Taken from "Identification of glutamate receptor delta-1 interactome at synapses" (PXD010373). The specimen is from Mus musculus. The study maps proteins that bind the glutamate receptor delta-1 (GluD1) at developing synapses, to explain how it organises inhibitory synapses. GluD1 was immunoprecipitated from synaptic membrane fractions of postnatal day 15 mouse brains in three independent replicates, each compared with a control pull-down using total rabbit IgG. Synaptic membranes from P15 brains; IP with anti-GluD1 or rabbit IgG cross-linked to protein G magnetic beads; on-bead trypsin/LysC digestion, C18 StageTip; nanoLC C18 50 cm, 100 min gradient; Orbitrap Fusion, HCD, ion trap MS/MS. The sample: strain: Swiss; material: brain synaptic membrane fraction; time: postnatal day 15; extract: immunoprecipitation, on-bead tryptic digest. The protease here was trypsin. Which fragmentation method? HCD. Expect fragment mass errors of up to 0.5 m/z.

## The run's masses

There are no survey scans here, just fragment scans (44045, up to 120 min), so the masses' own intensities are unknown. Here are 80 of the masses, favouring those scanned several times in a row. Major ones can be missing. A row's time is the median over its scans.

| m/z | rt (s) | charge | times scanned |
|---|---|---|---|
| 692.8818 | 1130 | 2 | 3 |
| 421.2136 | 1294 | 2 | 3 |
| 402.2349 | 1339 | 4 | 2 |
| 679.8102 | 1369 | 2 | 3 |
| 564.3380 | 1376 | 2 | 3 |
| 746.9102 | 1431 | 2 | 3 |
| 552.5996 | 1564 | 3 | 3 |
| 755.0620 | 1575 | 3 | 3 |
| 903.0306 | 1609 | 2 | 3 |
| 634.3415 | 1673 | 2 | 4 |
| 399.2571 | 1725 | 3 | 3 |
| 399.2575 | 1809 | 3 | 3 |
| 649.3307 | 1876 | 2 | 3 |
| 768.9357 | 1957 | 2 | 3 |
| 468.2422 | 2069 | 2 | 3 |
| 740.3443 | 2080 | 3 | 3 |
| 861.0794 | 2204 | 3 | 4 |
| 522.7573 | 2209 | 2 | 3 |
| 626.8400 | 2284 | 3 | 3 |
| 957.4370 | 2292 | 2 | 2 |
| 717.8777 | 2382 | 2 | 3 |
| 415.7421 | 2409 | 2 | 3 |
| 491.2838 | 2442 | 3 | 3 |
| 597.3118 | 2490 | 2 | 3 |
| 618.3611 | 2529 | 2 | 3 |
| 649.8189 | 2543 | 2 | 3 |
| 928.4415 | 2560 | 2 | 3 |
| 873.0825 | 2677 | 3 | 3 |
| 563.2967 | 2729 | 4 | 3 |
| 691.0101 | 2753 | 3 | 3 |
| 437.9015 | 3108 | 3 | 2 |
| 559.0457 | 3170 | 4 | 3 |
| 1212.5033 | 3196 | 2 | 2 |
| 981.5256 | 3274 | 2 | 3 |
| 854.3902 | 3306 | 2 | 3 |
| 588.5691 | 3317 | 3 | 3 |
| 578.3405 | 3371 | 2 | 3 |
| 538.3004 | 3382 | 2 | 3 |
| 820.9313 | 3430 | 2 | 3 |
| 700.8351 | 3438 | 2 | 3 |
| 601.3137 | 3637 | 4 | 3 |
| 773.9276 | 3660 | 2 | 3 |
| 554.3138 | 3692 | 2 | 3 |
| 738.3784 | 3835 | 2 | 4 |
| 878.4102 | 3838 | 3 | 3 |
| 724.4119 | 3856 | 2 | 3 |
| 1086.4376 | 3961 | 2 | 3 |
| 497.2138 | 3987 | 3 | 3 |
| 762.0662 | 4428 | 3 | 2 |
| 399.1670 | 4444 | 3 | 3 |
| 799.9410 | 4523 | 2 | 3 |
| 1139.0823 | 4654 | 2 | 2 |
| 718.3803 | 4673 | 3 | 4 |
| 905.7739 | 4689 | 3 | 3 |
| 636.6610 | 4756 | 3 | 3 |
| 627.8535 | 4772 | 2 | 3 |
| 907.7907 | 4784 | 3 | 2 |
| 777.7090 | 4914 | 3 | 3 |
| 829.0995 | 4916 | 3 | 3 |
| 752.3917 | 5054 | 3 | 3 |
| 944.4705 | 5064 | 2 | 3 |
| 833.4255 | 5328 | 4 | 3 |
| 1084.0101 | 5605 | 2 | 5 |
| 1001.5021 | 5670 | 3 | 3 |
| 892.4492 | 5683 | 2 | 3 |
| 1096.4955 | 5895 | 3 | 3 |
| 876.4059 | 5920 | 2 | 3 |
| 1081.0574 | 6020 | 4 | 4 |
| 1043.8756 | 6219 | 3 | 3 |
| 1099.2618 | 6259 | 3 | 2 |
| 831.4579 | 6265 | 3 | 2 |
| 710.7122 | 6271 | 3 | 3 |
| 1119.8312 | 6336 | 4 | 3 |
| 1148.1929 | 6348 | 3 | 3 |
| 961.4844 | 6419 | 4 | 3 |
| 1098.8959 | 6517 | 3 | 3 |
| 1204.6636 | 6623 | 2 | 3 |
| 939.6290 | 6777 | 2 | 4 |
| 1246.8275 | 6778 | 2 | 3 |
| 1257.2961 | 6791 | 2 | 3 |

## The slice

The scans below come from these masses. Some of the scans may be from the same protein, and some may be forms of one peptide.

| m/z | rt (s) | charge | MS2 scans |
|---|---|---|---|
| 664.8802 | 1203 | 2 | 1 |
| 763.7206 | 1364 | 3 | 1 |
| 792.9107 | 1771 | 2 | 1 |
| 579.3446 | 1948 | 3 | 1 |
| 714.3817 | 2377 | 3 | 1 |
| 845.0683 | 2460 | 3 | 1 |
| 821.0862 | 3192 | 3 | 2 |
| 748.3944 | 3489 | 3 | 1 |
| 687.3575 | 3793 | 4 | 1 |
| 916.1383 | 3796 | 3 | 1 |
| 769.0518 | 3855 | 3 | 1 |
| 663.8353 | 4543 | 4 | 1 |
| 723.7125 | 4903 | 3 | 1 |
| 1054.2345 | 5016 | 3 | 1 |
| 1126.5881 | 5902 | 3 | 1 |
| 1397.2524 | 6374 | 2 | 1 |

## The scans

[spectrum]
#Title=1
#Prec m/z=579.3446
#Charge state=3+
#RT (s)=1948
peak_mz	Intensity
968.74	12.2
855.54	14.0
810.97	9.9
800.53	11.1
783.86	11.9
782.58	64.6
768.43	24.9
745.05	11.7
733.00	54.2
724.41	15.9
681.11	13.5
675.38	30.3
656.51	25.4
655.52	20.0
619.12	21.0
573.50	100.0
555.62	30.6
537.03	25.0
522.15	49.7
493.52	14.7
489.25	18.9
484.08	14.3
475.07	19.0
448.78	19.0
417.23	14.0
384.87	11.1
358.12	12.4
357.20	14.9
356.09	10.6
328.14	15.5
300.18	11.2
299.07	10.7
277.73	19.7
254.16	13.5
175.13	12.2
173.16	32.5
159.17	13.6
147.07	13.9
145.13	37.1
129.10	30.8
Call: ATVDLKQVLLTHNRK - confident
Protein: NEDD4-like E3 ubiquitin-protein ligase WWP1 (Wwp1, Q8BZZ3)
Annotation: {"y1": 147.07, "y3": 417.23, "y4++": 277.73, "y5": 655.52, "y6": 768.43, "y6++": 384.87, "y10++": 619.12, "y11++": 675.38, "y12++": 733.00, "y12+++": 489.25, "y13++": 782.58, "y13+++": 522.15, "b2": 173.16, "b8": 855.54, "b9": 968.74, "y1-H2O": 129.10, "b3-H2O": 254.16, "a2": 145.13, "prec-H2O+++": 573.50}

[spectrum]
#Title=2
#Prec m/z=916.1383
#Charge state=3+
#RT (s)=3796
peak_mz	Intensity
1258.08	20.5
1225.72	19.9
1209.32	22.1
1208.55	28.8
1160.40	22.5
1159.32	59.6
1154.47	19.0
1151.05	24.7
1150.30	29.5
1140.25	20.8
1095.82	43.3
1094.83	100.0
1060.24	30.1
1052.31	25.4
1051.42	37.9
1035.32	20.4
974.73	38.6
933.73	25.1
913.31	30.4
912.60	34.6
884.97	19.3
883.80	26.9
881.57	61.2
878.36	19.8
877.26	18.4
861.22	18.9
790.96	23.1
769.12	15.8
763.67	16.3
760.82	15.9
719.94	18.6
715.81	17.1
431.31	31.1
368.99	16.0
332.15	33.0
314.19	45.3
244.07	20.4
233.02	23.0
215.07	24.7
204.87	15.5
Call: MTVVQSYLGDTHYKEIPAPSALTPK - probable
Protein: Calcium-transporting ATPase (Atp2b3, Q0VF55)
Annotation: {"y2": 244.07, "y9": 881.57, "y17++": 913.31, "y19++": 1051.42, "y20++": 1094.83, "y22++": 1208.55, "y23++": 1258.08, "b2": 233.02, "b3": 332.15, "b4": 431.31, "b15++": 877.26, "b16++": 933.73, "b2-H2O": 215.07, "b3-H2O": 314.19}

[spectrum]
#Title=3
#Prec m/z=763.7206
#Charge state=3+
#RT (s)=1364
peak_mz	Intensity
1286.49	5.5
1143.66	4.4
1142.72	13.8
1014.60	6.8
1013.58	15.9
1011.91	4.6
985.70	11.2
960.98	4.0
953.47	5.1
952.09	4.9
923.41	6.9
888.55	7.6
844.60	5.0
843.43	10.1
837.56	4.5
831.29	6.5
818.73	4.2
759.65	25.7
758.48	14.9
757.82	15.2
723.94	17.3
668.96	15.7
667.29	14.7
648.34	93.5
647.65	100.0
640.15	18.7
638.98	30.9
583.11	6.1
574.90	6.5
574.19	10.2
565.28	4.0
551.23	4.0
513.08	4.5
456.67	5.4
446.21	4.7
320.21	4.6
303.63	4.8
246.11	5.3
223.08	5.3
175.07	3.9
Call: YRPLHNAASHEGLAATSGSPPR - confident
Protein: Sterile alpha motif domain-containing protein 14 (Samd14, Q8K070)
Annotation: {"y1": 175.07, "y9": 843.43, "y11": 1013.58, "y12": 1142.72, "y20++": 985.70, "b2": 320.21, "b8": 923.41, "b10++": 574.19, "b11++": 638.98, "b13++": 723.94, "b14++": 759.65, "b19++": 960.98, "b19-H2O++": 952.09, "b5 or b12++": 667.29, "prec-H2O+++": 757.82, "y9 13C": 844.60, "y11 13C": 1014.60, "y12 13C": 1143.66}

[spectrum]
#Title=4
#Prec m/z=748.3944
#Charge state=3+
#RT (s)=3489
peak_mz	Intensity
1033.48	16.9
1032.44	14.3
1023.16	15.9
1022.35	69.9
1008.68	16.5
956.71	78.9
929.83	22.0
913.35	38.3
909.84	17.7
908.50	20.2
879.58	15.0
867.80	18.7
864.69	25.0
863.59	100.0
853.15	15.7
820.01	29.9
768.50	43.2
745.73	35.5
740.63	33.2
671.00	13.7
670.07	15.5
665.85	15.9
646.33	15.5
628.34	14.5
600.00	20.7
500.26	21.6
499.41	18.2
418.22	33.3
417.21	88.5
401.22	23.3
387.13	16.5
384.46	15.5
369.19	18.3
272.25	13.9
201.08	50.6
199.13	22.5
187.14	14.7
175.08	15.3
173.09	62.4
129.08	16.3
Call: SLMSVSGIESVNGDVPATPVKR - confident
Protein: RELT-like protein 1 (Rell1, Q8K2J7)
Annotation: {"y1": 175.08, "y4": 499.41, "y7": 768.50, "y8": 867.80, "y16++": 820.01, "y17++": 863.59, "y18++": 913.35, "y19++": 956.71, "y20++": 1022.35, "b2": 201.08, "b4-H2O": 401.22, "b5-H2O": 500.26, "a2": 173.09}

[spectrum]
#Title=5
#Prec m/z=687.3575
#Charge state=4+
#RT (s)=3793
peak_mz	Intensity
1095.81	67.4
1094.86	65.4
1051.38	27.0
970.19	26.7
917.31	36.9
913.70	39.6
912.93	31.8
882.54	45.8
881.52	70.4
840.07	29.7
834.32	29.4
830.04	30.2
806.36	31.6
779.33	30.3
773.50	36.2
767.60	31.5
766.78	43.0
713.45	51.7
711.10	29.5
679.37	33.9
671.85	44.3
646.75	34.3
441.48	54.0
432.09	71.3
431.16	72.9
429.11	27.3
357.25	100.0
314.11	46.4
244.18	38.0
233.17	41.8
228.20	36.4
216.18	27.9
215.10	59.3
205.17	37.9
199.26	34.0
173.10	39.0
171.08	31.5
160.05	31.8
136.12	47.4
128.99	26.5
The same neutral mass as scan 2, in a different charge state and at about the same time. Shared peaks include that scan's b2, b4, y2, y9, y17++, y19++ and y20++.
Call: MTVVQSYLGDTHYKEIPAPSALTPK - probable
Protein: Calcium-transporting ATPase (Atp2b3, Q0VF55)
Annotation: {"y2": 244.18, "y7": 713.45, "y7++": 357.25, "y9": 881.52, "y17++": 912.93, "y19++": 1051.38, "y20++": 1094.86, "b2": 233.17, "b4": 431.16, "b19+++": 711.10, "y1-H2O": 128.99, "a2": 205.17, "imm. Y": 136.12, "y9 13C": 882.54}

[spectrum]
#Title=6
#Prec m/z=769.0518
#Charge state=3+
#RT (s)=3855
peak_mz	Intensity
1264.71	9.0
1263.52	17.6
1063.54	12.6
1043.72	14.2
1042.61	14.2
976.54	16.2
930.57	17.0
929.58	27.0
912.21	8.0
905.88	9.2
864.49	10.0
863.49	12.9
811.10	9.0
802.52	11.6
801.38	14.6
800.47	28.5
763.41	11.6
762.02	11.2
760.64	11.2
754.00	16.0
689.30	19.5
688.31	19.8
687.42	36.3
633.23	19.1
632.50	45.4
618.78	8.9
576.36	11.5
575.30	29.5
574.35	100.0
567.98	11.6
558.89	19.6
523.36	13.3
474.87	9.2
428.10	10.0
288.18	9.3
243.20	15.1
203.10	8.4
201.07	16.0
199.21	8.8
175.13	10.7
Call: MAGMKESQISAEIELLPTNDK - confident
Protein: AP-2 complex subunit mu (Ap2m1, P84091)
Annotation: {"y5": 574.35, "y6": 687.42, "y7": 800.47, "y8": 929.58, "y9": 1042.61, "b2": 203.10, "b8": 863.49, "b9": 976.54, "b10": 1063.54, "b11++": 567.98, "b12": 1263.52, "b12++": 632.50, "b10-H2O++": 523.36, "b11-H2O++": 558.89, "a2": 175.13, "prec-H2O+++": 763.41, "y5 13C": 575.30, "y6 13C": 688.31, "y7 13C": 801.38, "y8 13C": 930.57, "b12 13C": 1264.71}

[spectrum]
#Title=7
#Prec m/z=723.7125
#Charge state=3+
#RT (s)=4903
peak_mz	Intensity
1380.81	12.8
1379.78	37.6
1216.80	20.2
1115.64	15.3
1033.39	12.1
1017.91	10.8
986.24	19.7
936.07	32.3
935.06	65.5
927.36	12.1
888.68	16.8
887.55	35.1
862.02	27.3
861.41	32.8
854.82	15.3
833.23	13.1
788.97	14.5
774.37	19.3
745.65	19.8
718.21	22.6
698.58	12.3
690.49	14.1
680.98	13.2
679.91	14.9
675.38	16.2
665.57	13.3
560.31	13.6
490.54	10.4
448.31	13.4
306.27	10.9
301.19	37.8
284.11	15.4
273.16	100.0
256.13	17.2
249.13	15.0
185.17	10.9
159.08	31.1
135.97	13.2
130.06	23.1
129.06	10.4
Call: NWFGTAIYTEVIVDGEVKK - confident
Protein: NEDD4-like E3 ubiquitin-protein ligase WWP1 (Wwp1, Q8BZZ3)
Annotation: {"y5": 560.31, "y6": 675.38, "y7": 774.37, "y8": 887.55, "y10": 1115.64, "y11": 1216.80, "y12": 1379.78, "y12++": 690.49, "y15++": 833.23, "y16++": 861.41, "y17++": 935.06, "b2": 301.19, "b3": 448.31, "b12++": 698.58, "y1-NH3": 130.06, "b2-NH3": 284.11, "a2": 273.16, "imm. Y": 135.97, "imm. W": 159.08, "y8 13C": 888.68, "y12 13C": 1380.81}

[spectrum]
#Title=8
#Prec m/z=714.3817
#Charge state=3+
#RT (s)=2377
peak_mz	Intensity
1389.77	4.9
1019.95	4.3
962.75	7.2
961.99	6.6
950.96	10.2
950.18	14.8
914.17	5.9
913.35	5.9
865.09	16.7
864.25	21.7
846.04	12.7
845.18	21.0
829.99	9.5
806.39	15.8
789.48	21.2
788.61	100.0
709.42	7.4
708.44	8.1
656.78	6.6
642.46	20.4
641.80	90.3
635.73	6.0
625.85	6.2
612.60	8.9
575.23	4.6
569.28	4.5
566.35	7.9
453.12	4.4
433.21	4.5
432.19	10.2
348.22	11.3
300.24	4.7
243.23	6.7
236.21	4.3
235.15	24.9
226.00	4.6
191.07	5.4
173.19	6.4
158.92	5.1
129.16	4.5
Call: SMPHLPGTPRPASSLPPGSVR - probable
Protein: Ensconsin (Map7, O88735)
Annotation: {"y16++": 788.61, "y17++": 845.18, "y18++": 913.35, "y19++": 961.99, "y19+++": 641.80, "b4": 453.12, "b5": 566.35, "a2": 191.07, "y12++ or y6": 612.60}

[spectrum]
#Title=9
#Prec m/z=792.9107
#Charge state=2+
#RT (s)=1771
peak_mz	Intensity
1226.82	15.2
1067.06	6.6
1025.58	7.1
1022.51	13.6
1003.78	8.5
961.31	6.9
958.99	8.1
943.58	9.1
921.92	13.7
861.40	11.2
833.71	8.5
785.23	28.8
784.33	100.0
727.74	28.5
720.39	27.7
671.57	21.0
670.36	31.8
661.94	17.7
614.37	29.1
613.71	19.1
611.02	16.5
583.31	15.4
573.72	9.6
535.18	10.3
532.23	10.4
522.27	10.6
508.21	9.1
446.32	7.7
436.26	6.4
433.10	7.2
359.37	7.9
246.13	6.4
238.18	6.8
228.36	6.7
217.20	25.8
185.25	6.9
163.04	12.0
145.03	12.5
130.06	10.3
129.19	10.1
Call: QDDGGSPIRHYLVK - probable
Protein: Neural cell adhesion molecule 1 (Ncam1, P13595)
Annotation: {"y2": 246.13, "y3": 359.37, "y4": 522.27, "y8": 1025.58, "y11": 1226.82, "b12++": 670.36, "y1-H2O": 129.19, "y1-NH3": 130.06, "y2-H2O": 228.36, "a6": 532.23, "prec-H2O++": 784.33}

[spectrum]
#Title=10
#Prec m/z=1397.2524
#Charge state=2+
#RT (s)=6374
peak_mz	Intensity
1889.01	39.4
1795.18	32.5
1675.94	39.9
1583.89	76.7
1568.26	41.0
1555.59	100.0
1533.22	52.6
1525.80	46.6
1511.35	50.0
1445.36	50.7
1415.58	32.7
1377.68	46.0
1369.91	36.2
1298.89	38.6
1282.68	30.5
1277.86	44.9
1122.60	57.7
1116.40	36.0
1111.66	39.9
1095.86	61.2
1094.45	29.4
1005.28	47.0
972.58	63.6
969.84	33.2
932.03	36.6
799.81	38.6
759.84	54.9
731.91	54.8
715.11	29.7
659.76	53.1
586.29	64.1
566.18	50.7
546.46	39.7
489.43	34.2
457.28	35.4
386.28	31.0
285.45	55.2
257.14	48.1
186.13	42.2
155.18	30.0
Call: NGIVQTGELTVVLDGLVIEQEPVTNR - possible
Protein: NEDD4-like E3 ubiquitin-protein ligase WWP1 (Wwp1, Q8BZZ3), if the peptide is right
Annotation: {"y4": 489.43, "y5": 586.29, "y6": 715.11, "y8": 972.58, "b3": 285.45, "b2-NH3": 155.18, "b11-H2O": 1094.45, "a3": 257.14}

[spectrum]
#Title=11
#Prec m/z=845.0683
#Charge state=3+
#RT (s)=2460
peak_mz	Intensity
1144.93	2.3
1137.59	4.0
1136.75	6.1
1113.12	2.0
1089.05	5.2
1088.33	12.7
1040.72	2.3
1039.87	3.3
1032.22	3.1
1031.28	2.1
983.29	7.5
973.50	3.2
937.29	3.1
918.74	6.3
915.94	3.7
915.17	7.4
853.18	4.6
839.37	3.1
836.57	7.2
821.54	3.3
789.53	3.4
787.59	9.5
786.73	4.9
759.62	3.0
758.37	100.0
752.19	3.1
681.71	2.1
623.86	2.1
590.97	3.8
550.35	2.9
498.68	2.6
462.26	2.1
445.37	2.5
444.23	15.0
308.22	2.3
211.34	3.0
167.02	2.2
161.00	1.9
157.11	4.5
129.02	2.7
Call: SSSPPIEIQQNGDALHENGDPATR - probable
Protein: NEDD4-like E3 ubiquitin-protein ligase WWP1 (Wwp1, Q8BZZ3)
Annotation: {"y4": 444.23, "y9++": 498.68, "y11++": 590.97, "y17++": 918.74, "y18++": 983.29, "y20++": 1088.33, "y21++": 1136.75, "y21+++": 758.37, "y4 13C": 445.37}

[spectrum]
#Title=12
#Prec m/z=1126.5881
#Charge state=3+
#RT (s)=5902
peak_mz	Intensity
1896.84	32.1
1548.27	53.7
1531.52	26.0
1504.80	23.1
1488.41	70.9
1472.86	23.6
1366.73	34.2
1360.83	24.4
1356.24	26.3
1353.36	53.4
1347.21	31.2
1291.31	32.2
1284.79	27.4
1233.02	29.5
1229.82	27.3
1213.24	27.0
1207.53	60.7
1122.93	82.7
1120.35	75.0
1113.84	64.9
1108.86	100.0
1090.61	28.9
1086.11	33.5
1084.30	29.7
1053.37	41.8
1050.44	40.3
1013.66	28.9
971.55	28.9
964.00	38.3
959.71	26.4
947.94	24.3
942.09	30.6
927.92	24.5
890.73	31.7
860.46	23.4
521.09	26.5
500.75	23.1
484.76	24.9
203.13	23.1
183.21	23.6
Call: unassigned

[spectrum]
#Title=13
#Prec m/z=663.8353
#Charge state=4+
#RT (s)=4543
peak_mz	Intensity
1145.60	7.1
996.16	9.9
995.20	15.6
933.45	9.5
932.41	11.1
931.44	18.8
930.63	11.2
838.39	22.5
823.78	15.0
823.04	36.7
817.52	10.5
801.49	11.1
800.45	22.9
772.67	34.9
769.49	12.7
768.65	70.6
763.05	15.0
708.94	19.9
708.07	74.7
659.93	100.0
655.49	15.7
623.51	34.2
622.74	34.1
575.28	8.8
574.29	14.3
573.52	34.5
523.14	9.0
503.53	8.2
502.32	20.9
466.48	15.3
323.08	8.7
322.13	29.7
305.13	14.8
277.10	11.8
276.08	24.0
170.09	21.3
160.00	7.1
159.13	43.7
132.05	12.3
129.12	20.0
Call: WYDAKEANMEGIVTIMGLKPETR - confident
Protein: Neural cell adhesion molecule 1 (Ncam1, P13595)
Annotation: {"y2": 276.08, "y4": 502.32, "y7": 800.45, "y8": 931.44, "y10": 1145.60, "y10++": 573.52, "y11++": 622.74, "y13++": 708.07, "y14++": 772.67, "y15++": 838.39, "y17++": 930.63, "y18++": 995.20, "y21+++": 768.65, "y22+++": 823.04, "a2": 322.13, "y8++ or y13-H2O+++": 466.48, "imm. W": 159.13, "y7 13C": 801.49, "y8 13C": 932.41}

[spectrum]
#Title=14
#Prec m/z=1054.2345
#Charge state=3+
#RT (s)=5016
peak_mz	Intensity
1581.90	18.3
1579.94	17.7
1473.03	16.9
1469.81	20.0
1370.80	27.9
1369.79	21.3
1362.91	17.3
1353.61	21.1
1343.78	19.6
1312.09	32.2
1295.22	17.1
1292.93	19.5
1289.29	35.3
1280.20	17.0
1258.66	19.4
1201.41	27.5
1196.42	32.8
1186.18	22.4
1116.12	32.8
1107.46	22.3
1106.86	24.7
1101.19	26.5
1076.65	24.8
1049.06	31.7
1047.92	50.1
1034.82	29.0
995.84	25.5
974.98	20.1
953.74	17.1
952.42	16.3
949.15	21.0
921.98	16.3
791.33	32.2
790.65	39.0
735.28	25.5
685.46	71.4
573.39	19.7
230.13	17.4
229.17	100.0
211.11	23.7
Call: LTQDSRMESPIPILPLPTPDAETEKLIR - probable
Protein: Septin-5 (Septin5, Q9Z2Q6)
Annotation: {"y12": 1369.79, "y12++": 685.46, "y14": 1579.94, "y14++": 790.65, "y17++": 952.42, "b10++": 573.39, "b11": 1258.66, "b13++": 735.28, "b14": 1581.90, "b14++": 791.33, "b18++": 995.84, "b22++": 1201.41}

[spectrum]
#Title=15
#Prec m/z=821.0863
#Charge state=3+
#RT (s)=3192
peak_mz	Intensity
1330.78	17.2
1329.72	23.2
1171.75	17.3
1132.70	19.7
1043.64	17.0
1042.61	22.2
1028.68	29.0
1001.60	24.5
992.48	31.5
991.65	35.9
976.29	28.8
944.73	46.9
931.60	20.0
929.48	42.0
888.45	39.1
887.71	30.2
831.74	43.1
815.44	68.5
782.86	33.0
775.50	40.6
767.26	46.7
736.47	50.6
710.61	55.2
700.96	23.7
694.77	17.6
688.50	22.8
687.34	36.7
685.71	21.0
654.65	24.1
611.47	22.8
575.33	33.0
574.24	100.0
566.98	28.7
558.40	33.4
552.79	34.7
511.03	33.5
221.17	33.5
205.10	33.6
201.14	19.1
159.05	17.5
Compared with scan 6, this peptide measures about 156.10 Da heavier. Shared peaks include scan 6's y5, y6, y8 and y9. Moved by the same mass, divided by the ion's charge: that scan's b9 to 1132.70 (b10 here), b12++ to 710.61 (b13++ here).
Call: RMAGMKESQISAEIELLPTNDK - probable
Protein: AP-2 complex subunit mu (Ap2m1, P84091)
Annotation: {"y5": 574.24, "y6": 687.34, "y8": 929.48, "y9": 1042.61, "y10": 1171.75, "y12": 1329.72, "b10": 1132.70, "b10++": 566.98, "b13++": 710.61, "b14++": 767.26, "b15++": 831.74, "b16++": 887.71, "b17++": 944.73, "b9-H2O": 1001.60, "prec-H2O+++": 815.44, "y5 13C": 575.33, "y12 13C": 1330.78}

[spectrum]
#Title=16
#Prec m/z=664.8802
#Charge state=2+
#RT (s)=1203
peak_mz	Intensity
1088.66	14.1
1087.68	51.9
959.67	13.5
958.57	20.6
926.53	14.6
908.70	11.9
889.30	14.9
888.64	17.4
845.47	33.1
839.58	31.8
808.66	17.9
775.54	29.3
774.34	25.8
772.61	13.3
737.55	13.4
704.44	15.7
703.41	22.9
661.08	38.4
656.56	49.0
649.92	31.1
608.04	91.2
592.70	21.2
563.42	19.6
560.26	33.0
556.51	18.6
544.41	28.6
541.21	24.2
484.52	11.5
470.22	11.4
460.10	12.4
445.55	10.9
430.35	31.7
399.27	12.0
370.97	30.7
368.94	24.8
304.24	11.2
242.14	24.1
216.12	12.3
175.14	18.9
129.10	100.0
Call: LKELAAAAEKER - confident
Protein: Sterile alpha motif domain-containing protein 14 (Samd14, Q8K070)
Annotation: {"y1": 175.14, "y2": 304.24, "y6": 703.41, "y7": 774.34, "y8": 845.47, "y9": 958.57, "y10": 1087.68, "y10++": 544.41, "b2": 242.14, "b4": 484.52, "y9 13C": 959.67, "y10 13C": 1088.66}

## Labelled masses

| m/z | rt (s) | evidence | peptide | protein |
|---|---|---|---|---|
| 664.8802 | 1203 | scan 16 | LKELAAAAEKER | Samd14 |
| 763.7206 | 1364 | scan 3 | YRPLHNAASHEGLAATSGSPPR | Samd14 |
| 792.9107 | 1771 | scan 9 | QDDGGSPIRHYLVK | Ncam1 |
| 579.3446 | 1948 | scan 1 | ATVDLKQVLLTHNRK | Wwp1 |
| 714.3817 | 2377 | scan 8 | SMPHLPGTPRPASSLPPGSVR | Map7 |
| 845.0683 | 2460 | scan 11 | SSSPPIEIQQNGDALHENGDPATR | Wwp1 |
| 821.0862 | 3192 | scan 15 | RMAGMKESQISAEIELLPTNDK | Ap2m1 |
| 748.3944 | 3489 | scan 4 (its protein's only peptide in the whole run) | SLMSVSGIESVNGDVPATPVKR | Rell1 (rests on one peptide) |
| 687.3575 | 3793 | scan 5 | MTVVQSYLGDTHYKEIPAPSALTPK | Atp2b3 |
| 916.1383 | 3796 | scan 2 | MTVVQSYLGDTHYKEIPAPSALTPK | Atp2b3 |
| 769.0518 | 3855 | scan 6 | MAGMKESQISAEIELLPTNDK | Ap2m1 |
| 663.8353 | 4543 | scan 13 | WYDAKEANMEGIVTIMGLKPETR | Ncam1 |
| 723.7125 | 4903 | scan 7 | NWFGTAIYTEVIVDGEVKK | Wwp1 |
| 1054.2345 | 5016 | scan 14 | LTQDSRMESPIPILPLPTPDAETEKLIR | Septin5 |
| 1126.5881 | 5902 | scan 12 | unknown | - |
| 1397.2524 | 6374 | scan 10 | NGIVQTGELTVVLDGLVIEQEPVTNR (uncertain) | Wwp1, if the peptide is right |

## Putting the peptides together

- Scans 1, 7 and 11: 3 peptides of NEDD4-like E3 ubiquitin-protein ligase WWP1 (Wwp1, Q8BZZ3). These scans cover residues 34-52, 97-111 and 153-176 of its 918 residues. Scan 10 may belong here too.
- Scans 3 and 16: 2 peptides of Sterile alpha motif domain-containing protein 14 (Samd14, Q8K070). These scans cover residues 122-143 and 383-394 of its 417 residues.
- Scans 6 and 15: 2 peptides of AP-2 complex subunit mu (Ap2m1, P84091). These scans cover residues 357-378 of its 435 residues.
- Scans 9 and 13: 2 peptides of Neural cell adhesion molecule 1 (Ncam1, P13595). These scans cover residues 550-572 and 625-638 of its 1115 residues.